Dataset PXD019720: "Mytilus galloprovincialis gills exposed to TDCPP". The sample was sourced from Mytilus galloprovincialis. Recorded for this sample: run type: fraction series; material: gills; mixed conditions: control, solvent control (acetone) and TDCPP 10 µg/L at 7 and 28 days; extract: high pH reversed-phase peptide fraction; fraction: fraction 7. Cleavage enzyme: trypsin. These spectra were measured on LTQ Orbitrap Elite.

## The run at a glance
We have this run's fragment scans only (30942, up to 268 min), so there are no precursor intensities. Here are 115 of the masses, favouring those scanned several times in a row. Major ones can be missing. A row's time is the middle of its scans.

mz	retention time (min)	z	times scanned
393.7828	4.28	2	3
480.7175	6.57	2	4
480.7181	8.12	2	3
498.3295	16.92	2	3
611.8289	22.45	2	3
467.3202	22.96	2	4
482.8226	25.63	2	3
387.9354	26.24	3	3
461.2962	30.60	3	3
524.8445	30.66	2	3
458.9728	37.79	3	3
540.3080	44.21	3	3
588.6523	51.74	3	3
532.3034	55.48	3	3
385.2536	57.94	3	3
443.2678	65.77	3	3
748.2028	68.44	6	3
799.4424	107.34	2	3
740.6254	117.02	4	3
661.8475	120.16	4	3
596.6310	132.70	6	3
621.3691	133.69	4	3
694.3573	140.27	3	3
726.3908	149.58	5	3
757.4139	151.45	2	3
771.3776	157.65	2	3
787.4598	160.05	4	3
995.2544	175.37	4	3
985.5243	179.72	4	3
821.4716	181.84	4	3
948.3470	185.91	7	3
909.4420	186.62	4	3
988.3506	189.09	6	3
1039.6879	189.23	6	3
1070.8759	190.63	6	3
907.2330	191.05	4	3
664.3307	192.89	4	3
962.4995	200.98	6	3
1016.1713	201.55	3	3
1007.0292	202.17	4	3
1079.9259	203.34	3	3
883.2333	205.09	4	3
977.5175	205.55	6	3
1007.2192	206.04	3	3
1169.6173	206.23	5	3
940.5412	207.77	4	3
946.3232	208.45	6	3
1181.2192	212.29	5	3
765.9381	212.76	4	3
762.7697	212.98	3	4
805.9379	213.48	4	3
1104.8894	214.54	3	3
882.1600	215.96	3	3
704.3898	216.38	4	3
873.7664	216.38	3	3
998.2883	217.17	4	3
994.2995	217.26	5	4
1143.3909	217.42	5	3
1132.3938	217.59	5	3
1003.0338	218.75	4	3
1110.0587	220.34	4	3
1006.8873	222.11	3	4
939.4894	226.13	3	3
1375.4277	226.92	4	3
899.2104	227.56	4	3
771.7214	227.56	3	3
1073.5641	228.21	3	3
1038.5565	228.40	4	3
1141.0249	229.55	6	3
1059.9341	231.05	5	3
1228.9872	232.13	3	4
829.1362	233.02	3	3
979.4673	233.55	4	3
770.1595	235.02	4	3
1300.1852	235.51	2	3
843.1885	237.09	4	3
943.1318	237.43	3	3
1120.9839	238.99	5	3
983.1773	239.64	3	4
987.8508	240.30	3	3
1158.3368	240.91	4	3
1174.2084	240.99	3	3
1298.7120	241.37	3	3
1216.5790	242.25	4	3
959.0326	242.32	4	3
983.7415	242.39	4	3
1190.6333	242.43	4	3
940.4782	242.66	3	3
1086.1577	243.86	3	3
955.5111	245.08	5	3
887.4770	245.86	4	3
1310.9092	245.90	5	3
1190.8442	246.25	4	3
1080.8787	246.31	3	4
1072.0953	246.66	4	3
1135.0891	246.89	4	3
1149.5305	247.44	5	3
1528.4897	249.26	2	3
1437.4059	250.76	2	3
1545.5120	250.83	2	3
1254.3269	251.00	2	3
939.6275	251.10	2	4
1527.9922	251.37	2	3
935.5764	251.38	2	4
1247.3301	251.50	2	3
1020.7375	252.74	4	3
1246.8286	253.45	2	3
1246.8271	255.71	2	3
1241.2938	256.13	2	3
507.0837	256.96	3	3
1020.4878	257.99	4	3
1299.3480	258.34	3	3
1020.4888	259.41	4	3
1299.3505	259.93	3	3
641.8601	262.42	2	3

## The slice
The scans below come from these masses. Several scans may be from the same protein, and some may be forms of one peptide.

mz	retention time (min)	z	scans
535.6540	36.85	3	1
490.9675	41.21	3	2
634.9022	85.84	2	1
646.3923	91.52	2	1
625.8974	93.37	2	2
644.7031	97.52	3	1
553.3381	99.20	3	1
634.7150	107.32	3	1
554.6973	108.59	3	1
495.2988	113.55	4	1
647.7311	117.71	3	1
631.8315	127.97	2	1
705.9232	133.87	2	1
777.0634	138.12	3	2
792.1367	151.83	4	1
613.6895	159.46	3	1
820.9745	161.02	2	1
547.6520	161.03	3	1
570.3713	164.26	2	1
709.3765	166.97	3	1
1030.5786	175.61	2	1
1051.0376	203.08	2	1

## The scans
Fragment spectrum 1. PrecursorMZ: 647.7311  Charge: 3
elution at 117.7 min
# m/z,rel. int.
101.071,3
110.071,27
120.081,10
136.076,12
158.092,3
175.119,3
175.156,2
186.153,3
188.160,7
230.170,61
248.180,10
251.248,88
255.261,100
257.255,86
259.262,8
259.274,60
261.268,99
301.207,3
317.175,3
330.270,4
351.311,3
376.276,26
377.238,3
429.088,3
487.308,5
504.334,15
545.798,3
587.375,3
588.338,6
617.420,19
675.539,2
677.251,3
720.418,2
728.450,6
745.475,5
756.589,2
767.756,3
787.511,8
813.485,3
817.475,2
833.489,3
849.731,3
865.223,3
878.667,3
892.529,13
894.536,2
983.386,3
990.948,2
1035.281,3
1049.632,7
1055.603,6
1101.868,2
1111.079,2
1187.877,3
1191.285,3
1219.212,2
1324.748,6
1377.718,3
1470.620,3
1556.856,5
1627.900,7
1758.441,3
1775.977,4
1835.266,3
Sequences that fit:
1) (tmt)-AK(tmt)EVYFQLQK(tmt) | high, 99%
Annotated peaks:
y1 376.276
y2 504.334
y3 617.420
y4 745.475
y5 892.529
y6 1055.603
b1 301.207
b3 787.511
b5 1049.632
b7 1324.748
y2-NH3 487.308
y4-NH3 728.450
Q immonium 101.071
F immonium 120.081
Y immonium 136.076
tag ion 230.170

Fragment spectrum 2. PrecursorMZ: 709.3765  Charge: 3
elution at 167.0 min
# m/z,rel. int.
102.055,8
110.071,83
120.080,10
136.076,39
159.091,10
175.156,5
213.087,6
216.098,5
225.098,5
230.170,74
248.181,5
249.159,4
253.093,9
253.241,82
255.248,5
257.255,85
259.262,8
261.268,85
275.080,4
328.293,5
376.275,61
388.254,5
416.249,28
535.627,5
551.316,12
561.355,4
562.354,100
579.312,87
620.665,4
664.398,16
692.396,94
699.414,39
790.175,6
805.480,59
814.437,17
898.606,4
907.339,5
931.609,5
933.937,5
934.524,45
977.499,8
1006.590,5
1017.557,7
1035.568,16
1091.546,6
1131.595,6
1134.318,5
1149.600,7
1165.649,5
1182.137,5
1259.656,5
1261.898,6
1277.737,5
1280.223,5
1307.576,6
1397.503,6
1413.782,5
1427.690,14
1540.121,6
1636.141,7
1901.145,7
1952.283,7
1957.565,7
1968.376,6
Sequences that fit:
1) (tmt)-WYILETNYDHWK(tmt) | high, 99%
Annotated peaks:
y1 376.275
y2 562.354
y3 699.414
y4 814.437
y5 977.499
y6 1091.546
b1 416.249
b2 579.312
b3 692.396
b4 805.480
b5 934.524
b6 1035.568
b9 1427.690
b6-H2O 1017.557
b7-H2O 1131.595
a1 388.254
a2 551.316
a3 664.398
internal TN 216.098
internal DH-CO 225.098
internal DH 253.093
E immonium 102.055
H immonium 110.071
Y immonium 136.076
W immonium 159.091
tag ion 230.170

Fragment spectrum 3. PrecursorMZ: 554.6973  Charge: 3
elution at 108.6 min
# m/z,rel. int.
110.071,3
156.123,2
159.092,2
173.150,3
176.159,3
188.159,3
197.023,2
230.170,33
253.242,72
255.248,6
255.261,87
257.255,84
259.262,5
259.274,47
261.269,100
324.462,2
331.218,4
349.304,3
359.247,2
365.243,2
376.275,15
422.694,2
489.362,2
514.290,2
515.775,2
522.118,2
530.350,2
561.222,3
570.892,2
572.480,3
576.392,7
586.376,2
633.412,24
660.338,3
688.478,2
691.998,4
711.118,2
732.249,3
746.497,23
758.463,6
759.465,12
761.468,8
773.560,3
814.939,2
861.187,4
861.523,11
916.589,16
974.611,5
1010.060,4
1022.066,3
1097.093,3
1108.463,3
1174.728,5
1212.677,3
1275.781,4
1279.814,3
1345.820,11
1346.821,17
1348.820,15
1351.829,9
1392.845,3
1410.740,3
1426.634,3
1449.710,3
Sequences that fit:
1) (tmt)-TK(tmt)IDIGSIK(tmt) | high, 99%
Annotated peaks:
y1 376.275
y2 489.362
y3 576.392
y4 633.412
y5 746.497
y6 861.523
y7 974.611
b1 331.218
b2 688.478
b4 916.589
y1-NH3 359.247
y5-NH3 2+ 365.243
a3 773.560
tag ion 230.170

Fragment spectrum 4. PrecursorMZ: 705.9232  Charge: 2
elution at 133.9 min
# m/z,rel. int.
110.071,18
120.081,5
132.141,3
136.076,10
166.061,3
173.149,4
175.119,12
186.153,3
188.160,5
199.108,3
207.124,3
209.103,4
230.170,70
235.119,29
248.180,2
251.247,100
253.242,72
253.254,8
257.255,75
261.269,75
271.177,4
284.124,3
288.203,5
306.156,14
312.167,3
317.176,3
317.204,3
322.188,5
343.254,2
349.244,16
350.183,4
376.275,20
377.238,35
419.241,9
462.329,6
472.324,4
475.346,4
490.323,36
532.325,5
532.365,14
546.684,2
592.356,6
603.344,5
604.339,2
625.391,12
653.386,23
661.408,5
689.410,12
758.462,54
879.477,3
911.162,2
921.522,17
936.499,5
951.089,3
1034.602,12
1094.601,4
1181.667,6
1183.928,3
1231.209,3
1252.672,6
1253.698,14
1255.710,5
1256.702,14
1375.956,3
Sequences that fit:
1) (tmt)-FLYPEGVK(tmt) | high, 99%
Annotated peaks:
y1 376.275
y2 475.346
y3 532.365
y4 661.408
y5 758.462
y6 921.522
y7 1034.602
b1 377.238
b2 490.323
b3 653.386
b5 879.477
b6 936.499
a1 349.244
a2 462.329
a3 625.391
internal PEG 284.124
F immonium 120.081
Y immonium 136.076
tag ion 230.170

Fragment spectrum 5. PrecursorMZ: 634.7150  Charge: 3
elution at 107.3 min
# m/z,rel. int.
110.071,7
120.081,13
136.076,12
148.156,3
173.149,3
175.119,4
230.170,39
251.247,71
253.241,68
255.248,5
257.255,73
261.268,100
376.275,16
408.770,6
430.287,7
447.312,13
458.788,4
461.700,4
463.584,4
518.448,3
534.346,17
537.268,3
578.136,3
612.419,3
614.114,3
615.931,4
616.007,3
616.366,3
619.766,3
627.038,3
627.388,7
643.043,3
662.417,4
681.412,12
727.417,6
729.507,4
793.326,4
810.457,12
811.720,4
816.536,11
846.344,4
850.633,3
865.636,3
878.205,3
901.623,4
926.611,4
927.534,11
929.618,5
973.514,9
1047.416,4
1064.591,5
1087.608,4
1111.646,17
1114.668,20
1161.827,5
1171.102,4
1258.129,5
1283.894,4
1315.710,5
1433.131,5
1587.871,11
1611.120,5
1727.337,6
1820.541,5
Sequences that fit:
1) (tmt)-K(tmt)AASIYEFSAK(tmt) | high, 99%
Annotated peaks:
y1 376.275
y2 447.312
y3 534.346
y4 681.412
y5 810.457
y6 973.514
y10 1315.710
b3 729.507
b4 816.536
b4 2+ 408.770
b5 929.618
y2-NH3 430.287
a5 901.623
F immonium 120.081
Y immonium 136.076
tag ion 230.170

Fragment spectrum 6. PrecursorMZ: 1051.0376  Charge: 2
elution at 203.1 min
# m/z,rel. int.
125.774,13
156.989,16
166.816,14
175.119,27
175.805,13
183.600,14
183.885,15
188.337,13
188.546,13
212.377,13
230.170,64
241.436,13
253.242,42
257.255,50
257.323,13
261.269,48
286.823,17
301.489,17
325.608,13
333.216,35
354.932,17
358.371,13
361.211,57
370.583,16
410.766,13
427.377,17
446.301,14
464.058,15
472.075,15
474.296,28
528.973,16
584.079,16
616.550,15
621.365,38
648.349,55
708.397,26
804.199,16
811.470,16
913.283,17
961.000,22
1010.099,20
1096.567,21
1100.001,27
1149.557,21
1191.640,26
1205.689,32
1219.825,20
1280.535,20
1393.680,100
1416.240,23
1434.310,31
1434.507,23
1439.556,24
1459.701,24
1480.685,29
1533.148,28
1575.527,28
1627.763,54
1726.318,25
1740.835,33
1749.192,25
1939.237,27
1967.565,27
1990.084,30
Sequences that fit:
1) (tmt)-MIFSPFGSIEDC(cam)TVLR | high, 99%
Annotated peaks:
y1 175.119
y5 648.349
y10 1149.557
y12 1393.680
y14 1627.763
b1 361.211
b2 474.296
b3 621.365
b4 708.397
b8 1096.567
b9-H2O 1191.640
a1 333.216
a2 446.301
tag ion 230.170

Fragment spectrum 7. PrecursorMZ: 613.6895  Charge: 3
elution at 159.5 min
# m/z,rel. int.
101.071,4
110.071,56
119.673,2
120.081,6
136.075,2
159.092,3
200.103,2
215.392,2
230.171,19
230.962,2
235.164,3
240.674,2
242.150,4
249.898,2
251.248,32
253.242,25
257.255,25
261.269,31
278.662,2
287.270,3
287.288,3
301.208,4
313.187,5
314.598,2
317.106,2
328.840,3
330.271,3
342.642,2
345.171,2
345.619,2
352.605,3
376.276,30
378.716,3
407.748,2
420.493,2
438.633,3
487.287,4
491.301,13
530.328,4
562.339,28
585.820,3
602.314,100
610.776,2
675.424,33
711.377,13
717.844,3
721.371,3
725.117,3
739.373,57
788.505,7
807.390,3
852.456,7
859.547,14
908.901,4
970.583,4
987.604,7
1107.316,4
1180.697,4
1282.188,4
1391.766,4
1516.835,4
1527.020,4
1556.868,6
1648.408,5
Sequences that fit:
1) (tmt)-AWDHIQALLADK(tmt) | high, 99%
Annotated peaks:
y1 376.276
y2 491.301
y3 562.339
y4 675.424
y5 788.505
y6 859.547
y7 987.604
b1 301.208
b2 487.287
b3 602.314
b4 739.373
b5 852.456
y7-NH3 970.583
a4 711.377
internal QA 200.103
internal IQ 242.150
internal IQA 313.187
Q immonium 101.071
H immonium 110.071
W immonium 159.092
tag ion 230.171

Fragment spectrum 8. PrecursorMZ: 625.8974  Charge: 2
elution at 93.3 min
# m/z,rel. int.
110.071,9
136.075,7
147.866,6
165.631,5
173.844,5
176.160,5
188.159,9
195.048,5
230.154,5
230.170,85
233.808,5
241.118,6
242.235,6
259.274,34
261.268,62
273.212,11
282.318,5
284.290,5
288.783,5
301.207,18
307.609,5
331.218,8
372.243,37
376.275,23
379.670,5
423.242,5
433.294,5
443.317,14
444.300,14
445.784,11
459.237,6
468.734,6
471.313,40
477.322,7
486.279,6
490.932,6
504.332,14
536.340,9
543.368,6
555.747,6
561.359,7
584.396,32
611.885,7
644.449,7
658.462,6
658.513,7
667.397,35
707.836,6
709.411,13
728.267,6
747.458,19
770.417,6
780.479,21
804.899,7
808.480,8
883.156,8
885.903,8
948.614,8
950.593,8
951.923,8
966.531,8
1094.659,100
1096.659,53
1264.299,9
Sequences that fit:
1) (tmt)-AAVIYQK(tmt) | high, 99%
Annotated peaks:
y1 376.275
y2 504.332
y3 667.397
y4 780.479
y6 950.593
b1 301.207
b2 372.243
b3 471.313
b4 584.396
b5 747.458
a1 273.212
a3 443.317
Y immonium 136.075
tag ion 230.170

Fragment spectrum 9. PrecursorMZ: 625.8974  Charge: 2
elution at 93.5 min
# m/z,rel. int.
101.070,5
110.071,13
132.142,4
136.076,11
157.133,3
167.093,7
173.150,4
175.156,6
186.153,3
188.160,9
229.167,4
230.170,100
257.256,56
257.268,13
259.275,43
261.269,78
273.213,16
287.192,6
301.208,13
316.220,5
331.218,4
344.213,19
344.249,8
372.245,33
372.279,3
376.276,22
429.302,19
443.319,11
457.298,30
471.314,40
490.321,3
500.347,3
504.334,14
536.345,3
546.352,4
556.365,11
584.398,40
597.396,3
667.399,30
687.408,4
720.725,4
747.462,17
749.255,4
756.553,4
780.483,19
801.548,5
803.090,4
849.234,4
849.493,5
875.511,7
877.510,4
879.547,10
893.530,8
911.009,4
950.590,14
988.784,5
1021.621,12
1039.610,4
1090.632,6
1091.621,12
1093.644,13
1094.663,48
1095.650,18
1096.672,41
The same precursor as scan 8 and at about the same time. The peaks in common include scan 8's b3, b4, b5, y1, y2, y3, y4 and y6.
Sequences that fit:
1) (tmt)-AAVIYQK(tmt) | high, 99%
Annotated peaks:
y1 376.276
y2 504.334
y3 667.399
y4 780.483
y5 879.547
y6 950.590
b1 301.208
b2 372.245
b3 471.314
b4 584.398
b5 747.462
a1 273.213
a2 344.249
a3 443.319
Q immonium 101.070
Y immonium 136.076
tag ion 230.170

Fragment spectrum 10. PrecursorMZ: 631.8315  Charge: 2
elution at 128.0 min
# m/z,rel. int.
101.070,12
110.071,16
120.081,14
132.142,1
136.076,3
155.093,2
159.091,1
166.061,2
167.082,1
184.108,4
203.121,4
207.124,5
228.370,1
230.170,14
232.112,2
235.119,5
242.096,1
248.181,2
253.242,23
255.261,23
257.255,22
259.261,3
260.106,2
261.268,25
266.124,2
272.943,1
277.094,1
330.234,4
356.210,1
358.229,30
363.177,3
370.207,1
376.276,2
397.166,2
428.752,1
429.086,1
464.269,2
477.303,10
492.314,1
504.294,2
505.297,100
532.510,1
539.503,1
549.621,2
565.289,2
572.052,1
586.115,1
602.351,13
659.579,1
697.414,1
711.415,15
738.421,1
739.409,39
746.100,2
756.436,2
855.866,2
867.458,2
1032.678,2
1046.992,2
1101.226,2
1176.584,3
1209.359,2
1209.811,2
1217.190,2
Sequences that fit:
1) (tmt)-QFPHQMVF | fairly high, 90%
Annotated peaks:
b1 358.229
b2 505.297
b3 602.351
b4 739.409
b4 2+ 370.207
a1 330.234
a2 477.303
a4 711.415
internal PH-CO 207.124
internal QM-CO 232.112
internal PH 235.119
internal QM 260.106
internal HQ 266.124
internal PHQ 363.177
internal HQM 397.166
Q immonium 101.070
H immonium 110.071
F immonium 120.081
tag ion 230.170

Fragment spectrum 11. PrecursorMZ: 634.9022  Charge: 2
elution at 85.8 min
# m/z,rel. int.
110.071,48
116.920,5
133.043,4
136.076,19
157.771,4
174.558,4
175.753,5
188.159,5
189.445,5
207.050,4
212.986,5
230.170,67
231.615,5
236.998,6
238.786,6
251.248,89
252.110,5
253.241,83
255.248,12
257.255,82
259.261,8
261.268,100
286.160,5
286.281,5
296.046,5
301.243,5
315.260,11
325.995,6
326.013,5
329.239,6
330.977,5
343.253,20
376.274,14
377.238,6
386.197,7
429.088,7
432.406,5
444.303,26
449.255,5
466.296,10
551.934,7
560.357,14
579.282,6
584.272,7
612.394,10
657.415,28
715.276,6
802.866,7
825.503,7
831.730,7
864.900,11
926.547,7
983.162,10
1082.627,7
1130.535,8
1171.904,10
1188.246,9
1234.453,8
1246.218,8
Sequences that fit:
1) (tmt)-LTPAPPSK(tmt) | high, 98%
Annotated peaks:
y1 376.274
y3 560.357
y4 657.415
y6 825.503
y7 926.547
b1 343.253
b2 444.303
b4 612.394
a1 315.260
tag ion 230.170

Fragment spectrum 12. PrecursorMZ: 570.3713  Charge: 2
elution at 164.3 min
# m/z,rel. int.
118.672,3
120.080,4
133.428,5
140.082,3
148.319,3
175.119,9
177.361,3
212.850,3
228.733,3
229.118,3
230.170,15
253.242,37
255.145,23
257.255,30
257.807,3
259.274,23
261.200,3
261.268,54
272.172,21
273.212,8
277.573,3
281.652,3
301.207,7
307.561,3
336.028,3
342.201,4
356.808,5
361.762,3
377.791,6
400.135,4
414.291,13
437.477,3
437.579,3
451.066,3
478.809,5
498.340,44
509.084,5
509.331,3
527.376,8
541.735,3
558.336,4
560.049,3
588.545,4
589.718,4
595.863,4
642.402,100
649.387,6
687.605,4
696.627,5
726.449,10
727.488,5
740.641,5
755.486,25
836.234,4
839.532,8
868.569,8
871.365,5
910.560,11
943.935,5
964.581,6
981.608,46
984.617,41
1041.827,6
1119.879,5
Sequences that fit:
1) (tmt)-ALLDILPR | high, 99%
Annotated peaks:
y1 175.119
y2 272.172
y4 498.340
y6 726.449
y7 839.532
b1 301.207
b2 414.291
b3 527.376
b4 642.402
b5 755.486
b6 868.569
y2-NH3 255.145
a1 273.212
a5 727.488
internal LLD 342.201
tag ion 230.170

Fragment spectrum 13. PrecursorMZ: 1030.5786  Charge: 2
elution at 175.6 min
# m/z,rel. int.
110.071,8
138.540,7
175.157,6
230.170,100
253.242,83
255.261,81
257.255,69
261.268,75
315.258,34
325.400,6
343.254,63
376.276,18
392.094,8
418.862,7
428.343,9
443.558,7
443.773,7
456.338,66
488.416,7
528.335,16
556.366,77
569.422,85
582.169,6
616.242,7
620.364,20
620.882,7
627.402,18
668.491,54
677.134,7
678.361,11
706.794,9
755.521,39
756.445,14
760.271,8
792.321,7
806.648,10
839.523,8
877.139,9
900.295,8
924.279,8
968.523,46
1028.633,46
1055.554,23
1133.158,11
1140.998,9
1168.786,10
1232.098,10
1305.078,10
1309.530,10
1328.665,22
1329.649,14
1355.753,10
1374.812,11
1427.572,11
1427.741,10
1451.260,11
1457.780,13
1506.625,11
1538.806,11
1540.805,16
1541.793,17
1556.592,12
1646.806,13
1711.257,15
Sequences that fit:
1) (tmt)-IILVSWSPDEAPM(ox)K(tmt) | high, 99%
Annotated peaks:
y1 376.276
y3 620.364
b1 343.254
b2 456.338
b3 569.422
b4 668.491
b5 755.521
b7 1028.633
y3-CH4SO 556.366
y4-CH4SO 627.402
y5-CH4SO 756.445
y7-CH4SO 968.523
y8-CH4SO 1055.554
y10-CH4SO 1328.665
y11-CH4SO 1427.741
a1 315.258
a2 428.343
tag ion 230.170

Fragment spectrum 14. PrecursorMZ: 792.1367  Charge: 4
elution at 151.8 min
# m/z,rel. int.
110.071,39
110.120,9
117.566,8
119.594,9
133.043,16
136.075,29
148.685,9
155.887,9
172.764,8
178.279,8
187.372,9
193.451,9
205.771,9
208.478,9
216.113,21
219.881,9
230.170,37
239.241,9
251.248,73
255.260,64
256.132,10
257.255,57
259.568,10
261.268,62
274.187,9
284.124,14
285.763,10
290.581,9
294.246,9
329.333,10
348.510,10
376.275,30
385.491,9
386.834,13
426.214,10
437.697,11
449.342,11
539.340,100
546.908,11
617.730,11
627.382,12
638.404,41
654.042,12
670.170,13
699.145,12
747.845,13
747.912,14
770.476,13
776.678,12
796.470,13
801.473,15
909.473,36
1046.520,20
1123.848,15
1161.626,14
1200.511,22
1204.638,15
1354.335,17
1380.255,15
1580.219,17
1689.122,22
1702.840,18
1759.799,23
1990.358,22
Sequences that fit:
1) (tmt)-FLAC(cam)STHLGSGNVDC(cam)QMEQYVYK(tmt) | fairly high, 90%
Annotated peaks:
y1 376.275
y2 539.340
y3 638.404
y4 801.473
b6 909.473
b7 1046.520
H immonium 110.071
C(cam) immonium 133.043
Y immonium 136.075
tag ion 230.170

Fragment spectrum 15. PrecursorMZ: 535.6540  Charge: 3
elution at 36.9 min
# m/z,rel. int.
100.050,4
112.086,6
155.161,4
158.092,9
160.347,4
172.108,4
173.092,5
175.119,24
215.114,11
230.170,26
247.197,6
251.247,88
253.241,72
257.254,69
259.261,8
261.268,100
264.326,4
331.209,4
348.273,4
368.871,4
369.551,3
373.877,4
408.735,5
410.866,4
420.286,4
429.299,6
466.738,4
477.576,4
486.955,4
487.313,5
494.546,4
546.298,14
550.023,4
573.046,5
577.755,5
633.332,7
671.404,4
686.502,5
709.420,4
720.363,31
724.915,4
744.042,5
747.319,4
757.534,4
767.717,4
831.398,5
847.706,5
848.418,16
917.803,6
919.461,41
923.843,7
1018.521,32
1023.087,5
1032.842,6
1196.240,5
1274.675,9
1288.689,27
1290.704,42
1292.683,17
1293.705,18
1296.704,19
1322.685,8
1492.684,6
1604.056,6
Sequences that fit:
1) (tmt)-K(tmt)VAQSSTGGVGR | high, 99%
Annotated peaks:
y1 175.119
y3 331.209
y6 546.298
y7 633.332
y8 720.363
y9 848.418
y10 919.461
y11 1018.521
b2 686.502
b3 757.534
y1-NH3 158.092
y2-NH3 215.114
y9-NH3 831.398
R-NH3 immonium 112.086
tag ion 230.170

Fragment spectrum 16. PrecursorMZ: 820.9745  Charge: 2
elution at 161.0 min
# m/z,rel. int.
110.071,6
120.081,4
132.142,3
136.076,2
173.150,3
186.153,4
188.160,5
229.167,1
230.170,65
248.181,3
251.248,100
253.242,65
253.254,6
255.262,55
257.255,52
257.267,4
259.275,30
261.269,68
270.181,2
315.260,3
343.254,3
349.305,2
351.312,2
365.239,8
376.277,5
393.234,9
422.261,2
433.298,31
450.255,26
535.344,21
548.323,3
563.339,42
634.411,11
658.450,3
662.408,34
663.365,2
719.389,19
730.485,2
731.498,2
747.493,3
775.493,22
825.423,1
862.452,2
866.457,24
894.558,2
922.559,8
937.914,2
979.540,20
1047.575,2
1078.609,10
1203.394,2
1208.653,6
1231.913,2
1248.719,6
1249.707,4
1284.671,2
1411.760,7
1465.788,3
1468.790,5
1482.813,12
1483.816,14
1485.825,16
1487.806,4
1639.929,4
Sequences that fit:
1) (tmt)-YGLVLFGNDGK(tmt) | high, 99%
Annotated peaks:
y1 376.277
y2 433.298
y3 548.323
y5 719.389
y6 866.457
y7 979.540
y8 1078.609
y10 1248.719
b1 393.234
b2 450.255
b3 563.339
b4 662.408
b5 775.493
b6 922.559
b9 1208.653
a1 365.239
a2 422.261
a3 535.344
a4 634.411
a5 747.493
internal GLV 270.181
F immonium 120.081
Y immonium 136.076
tag ion 230.170

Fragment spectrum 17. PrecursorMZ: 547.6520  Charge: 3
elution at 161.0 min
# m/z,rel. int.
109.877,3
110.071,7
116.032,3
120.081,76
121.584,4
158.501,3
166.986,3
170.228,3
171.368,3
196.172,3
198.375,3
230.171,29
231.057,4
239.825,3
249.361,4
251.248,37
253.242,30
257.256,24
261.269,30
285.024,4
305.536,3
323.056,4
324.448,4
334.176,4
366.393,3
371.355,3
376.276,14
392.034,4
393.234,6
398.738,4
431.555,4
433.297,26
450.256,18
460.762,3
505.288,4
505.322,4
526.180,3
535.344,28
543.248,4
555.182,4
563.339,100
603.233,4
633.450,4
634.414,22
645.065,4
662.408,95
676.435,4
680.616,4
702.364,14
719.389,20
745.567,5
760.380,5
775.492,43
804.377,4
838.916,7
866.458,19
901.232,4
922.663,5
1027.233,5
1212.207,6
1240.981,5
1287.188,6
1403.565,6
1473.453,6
Same neutral mass as scan 16, at another charge and at about the same time. Shared peaks include scan 16's b2, b3, b4, b5, y1, y2, y5 and y6.
Sequences that fit:
1) (tmt)-YGLVLFGNDGK(tmt) | high, 99%
Annotated peaks:
y1 376.276
y2 433.297
y5 719.389
y6 866.458
b1 393.234
b2 450.256
b3 563.339
b4 662.408
b5 775.492
y5-NH3 702.364
a3 535.344
a4 634.414
F immonium 120.081
tag ion 230.171

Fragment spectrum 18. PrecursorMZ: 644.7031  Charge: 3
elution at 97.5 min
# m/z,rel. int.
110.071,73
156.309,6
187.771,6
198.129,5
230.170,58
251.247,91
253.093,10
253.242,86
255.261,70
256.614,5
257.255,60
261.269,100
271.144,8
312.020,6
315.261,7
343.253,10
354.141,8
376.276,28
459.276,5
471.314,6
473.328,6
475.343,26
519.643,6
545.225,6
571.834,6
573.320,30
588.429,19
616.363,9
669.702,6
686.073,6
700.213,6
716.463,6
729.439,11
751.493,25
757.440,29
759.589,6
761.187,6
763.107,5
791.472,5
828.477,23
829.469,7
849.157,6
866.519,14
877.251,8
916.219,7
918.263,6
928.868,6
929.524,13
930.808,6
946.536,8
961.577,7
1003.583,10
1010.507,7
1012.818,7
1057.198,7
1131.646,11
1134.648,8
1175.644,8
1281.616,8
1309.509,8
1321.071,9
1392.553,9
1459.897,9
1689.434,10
Sequences that fit:
1) (tmt)-SAGQALATHDYIVK(tmt) | high, 99%
Annotated peaks:
y1 376.276
y2 475.343
y3 588.429
y4 751.493
y5 866.519
y6 1003.583
b4 573.320
b6 757.440
b7 828.477
b8 929.524
internal THD 354.141
H immonium 110.071
tag ion 230.170

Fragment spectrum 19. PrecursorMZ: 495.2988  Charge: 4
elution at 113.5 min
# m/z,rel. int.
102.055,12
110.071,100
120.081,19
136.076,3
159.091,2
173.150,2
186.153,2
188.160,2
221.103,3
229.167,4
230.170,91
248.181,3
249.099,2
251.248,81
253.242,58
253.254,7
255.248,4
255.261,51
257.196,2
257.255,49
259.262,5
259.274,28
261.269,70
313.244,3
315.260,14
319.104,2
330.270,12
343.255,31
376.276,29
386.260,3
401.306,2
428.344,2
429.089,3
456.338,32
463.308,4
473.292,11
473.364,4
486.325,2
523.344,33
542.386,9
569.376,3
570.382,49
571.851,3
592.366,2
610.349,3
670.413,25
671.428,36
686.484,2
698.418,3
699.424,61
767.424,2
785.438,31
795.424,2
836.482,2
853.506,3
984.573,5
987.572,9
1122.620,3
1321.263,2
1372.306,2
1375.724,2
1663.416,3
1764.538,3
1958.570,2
Sequences that fit:
1) (tmt)-LLNEHK(tmt)DFFK(tmt) | high, 99%
Annotated peaks:
y1 376.276
y2 523.344
y3 670.413
y4 785.438
y5 2+ 571.851
b1 343.255
b2 456.338
b3 570.382
b4 699.424
b5 836.482
y4-H2O 767.424
a1 315.260
a2 428.344
a3 542.386
a4 671.428
internal K(tmt)D 473.292
internal HK(tmt)D 610.349
E immonium 102.055
H immonium 110.071
F immonium 120.081
tag ion 230.170

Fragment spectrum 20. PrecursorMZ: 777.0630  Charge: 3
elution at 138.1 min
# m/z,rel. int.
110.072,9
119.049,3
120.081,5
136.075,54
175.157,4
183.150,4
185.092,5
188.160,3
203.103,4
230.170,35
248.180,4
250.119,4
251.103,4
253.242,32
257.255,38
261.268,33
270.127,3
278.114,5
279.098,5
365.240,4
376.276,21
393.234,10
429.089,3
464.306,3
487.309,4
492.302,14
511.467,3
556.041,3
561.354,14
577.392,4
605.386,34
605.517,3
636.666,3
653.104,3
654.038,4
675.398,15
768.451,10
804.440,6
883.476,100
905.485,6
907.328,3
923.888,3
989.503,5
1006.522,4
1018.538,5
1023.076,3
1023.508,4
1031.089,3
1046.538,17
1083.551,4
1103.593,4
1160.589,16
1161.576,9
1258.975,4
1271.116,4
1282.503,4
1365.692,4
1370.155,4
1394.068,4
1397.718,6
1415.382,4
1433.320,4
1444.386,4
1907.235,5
Sequences that fit:
1) (tmt)-YVLYDYNYTTENGQK(tmt) | high, 99%
Annotated peaks:
y1 376.276
y3 561.354
y4 675.398
y5 804.440
y6 905.485
b1 393.234
b2 492.302
b3 605.386
b4 768.451
b5 883.476
b6 1046.538
b7 1160.589
y2-NH3 487.309
y7-NH3 989.503
a1 365.240
a2 464.306
a3 577.392
a6 1018.538
internal TT-H2O 185.092
internal TT 203.103
internal YN-CO 250.119
internal YD-CO 251.103
internal YN 278.114
internal YD 279.098
Y immonium 136.075
tag ion 230.170

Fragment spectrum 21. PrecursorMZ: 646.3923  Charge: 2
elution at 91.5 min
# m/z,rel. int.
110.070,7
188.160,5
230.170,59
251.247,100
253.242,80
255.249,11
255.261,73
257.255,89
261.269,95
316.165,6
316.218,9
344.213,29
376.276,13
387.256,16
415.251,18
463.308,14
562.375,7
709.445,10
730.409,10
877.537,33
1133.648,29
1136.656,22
Sequences that fit:
1) (tmt)-NAPAFVSK(tmt) | high, 99%
Annotated peaks:
y1 376.276
y2 463.308
y3 562.375
y4 709.445
y6 877.537
b1 344.213
b2 415.251
b5 730.409
a1 316.218
a2 387.256
internal PAF 316.165
tag ion 230.170

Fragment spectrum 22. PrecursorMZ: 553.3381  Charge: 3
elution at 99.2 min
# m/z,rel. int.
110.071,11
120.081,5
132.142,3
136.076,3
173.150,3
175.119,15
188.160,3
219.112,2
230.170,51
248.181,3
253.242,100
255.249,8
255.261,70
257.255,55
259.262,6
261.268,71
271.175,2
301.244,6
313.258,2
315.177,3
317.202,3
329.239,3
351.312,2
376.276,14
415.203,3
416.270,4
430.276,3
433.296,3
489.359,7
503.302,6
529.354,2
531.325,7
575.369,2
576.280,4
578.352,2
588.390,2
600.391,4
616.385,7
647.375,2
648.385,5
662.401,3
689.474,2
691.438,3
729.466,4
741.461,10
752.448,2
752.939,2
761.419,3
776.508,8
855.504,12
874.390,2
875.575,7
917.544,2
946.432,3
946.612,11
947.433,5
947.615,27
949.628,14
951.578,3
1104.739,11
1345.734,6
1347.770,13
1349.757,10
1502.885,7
Sequences that fit:
1) (tmt)-TK(tmt)DNPLTAALR | fairly high, 90%
Annotated peaks:
y1 175.119
y4 430.276
y5 531.325
y7 741.461
y8 855.504
b4 917.544
y2-NH3 271.175
tag ion 230.170

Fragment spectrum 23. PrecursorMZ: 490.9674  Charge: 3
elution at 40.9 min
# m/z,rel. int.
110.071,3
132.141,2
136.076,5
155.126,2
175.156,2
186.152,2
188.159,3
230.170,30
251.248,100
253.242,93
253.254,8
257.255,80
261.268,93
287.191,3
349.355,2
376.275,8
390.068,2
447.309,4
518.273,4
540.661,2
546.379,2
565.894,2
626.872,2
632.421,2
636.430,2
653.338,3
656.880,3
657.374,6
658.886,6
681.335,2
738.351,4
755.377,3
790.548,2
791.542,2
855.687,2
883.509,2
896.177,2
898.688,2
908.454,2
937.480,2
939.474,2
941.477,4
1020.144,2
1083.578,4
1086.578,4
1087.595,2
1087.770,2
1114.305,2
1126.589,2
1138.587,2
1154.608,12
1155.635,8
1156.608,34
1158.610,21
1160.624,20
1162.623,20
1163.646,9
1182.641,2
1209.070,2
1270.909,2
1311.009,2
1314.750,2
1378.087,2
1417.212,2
Sequences that fit:
1) (tmt)-GSGSYGK(tmt)K(tmt) | fairly high, 90%
Annotated peaks:
y1 376.275
y3 790.548
b1 287.191
b4 518.273
b5 681.335
b6 738.351
a5 653.338
Y immonium 136.076
tag ion 230.170

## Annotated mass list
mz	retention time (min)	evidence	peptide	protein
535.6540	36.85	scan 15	(tmt)-K(tmt)VAQSSTGGVGR	Tubulin polymerization-promoting protein family member 3 (A0A8B6EIH5)
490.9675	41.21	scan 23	(tmt)-GSGSYGK(tmt)K(tmt)	Tubulin polymerization-promoting protein family member 3 (A0A8B6EIH5)
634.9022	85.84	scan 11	(tmt)-LTPAPPSK(tmt)	WAPL domain-containing protein (A0A8B6F3G6)
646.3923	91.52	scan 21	(tmt)-NAPAFVSK(tmt)	Nesprin-1 (A0A8B6GHV0)
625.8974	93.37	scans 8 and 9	(tmt)-AAVIYQK(tmt)	B box-type domain-containing protein (A0A8B6BXJ1)
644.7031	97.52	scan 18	(tmt)-SAGQALATHDYIVK(tmt)	Endoplasmic reticulum-Golgi intermediate compartment protein 1 (A0A8B6EDP9) (or a close relative)
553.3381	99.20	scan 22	(tmt)-TK(tmt)DNPLTAALR	B box-type domain-containing protein (A0A8B6BXJ1)
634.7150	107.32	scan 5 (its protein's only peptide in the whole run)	(tmt)-K(tmt)AASIYEFSAK(tmt)	Glutathione peroxidase (I6SBG2) (rests on one peptide)
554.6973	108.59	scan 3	(tmt)-TK(tmt)IDIGSIK(tmt)	Large ribosomal subunit protein eL6 (A0A8B6EI40)
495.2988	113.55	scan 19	(tmt)-LLNEHK(tmt)DFFK(tmt)	Nesprin-1 (A0A8B6GHV0)
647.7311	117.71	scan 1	(tmt)-AK(tmt)EVYFQLQK(tmt)	WAPL domain-containing protein (A0A8B6F3G6)
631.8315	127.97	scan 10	(tmt)-QFPHQMVF	Large ribosomal subunit protein eL6 (A0A8B6EI40)
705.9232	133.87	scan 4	(tmt)-FLYPEGVK(tmt)	Formyltetrahydrofolate dehydrogenase (A0A8B6EX80)
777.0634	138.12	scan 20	(tmt)-YVLYDYNYTTENGQK(tmt)	Cofilin (A0A8B6CVU1)
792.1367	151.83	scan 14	(tmt)-FLAC(cam)STHLGSGNVDC(cam)QMEQYVYK(tmt)	Small ribosomal subunit protein uS2 (A0A8B6EKC0)
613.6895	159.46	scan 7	(tmt)-AWDHIQALLADK(tmt)	Nesprin-1 (A0A8B6GHV0)
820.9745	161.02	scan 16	(tmt)-YGLVLFGNDGK(tmt)	Formyltetrahydrofolate dehydrogenase (A0A8B6EX80)
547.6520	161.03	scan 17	(tmt)-YGLVLFGNDGK(tmt)	Formyltetrahydrofolate dehydrogenase (A0A8B6EX80)
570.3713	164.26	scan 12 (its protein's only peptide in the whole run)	(tmt)-ALLDILPR	Caspase 2 (A0A8B6BZ93) (rests on one peptide)
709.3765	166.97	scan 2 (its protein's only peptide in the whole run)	(tmt)-WYILETNYDHWK(tmt)	Acid ceramidase (A0A8B6D4D9) (rests on one peptide)
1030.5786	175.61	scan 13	(tmt)-IILVSWSPDEAPM(ox)K(tmt)	Cofilin (A0A8B6CVU1)
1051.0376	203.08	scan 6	(tmt)-MIFSPFGSIEDC(cam)TVLR	CUG-BP- and ETR3-like factor (A0A8B6HN67)

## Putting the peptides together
- Scans 1 and 11: 2 peptides of WAPL domain-containing protein (MGAL_10B043489, A0A8B6F3G6). These scans cover residues 996-1003 and 1191-1200 of its 1610 residues.
- Scans 3 and 10: 2 peptides of Large ribosomal subunit protein eL6 (MGAL_10B089532, A0A8B6EI40). These scans cover residues 124-132 and 209-216 of its 216 residues.
- Scans 4, 16 and 17: 2 peptides of Formyltetrahydrofolate dehydrogenase (MGAL_10B092201A, A0A8B6EX80). These scans cover residues 187-194 and 295-305 of its 845 residues.
- Scans 7, 19 and 21: 3 peptides of Nesprin-1 (MGAL_10B092269, A0A8B6GHV0). These scans cover residues 455-464, 1318-1325 and 2081-2092 of its 2602 residues.
- Scans 8, 9 and 22: 2 peptides of B box-type domain-containing protein (MGAL_10B034785, A0A8B6BXJ1). These scans cover residues 8-14 and 49-59 of its 366 residues.
- Scans 13 and 20: 2 peptides of Cofilin (MGAL_10B014486, A0A8B6CVU1). These scans cover residues 72-86 and 90-103 of its 146 residues.
- Scans 15 and 23: 2 peptides of Tubulin polymerization-promoting protein family member 3 (MGAL_10B070910, A0A8B6EIH5). These scans cover residues 119-130 and 172-179 of its 179 residues.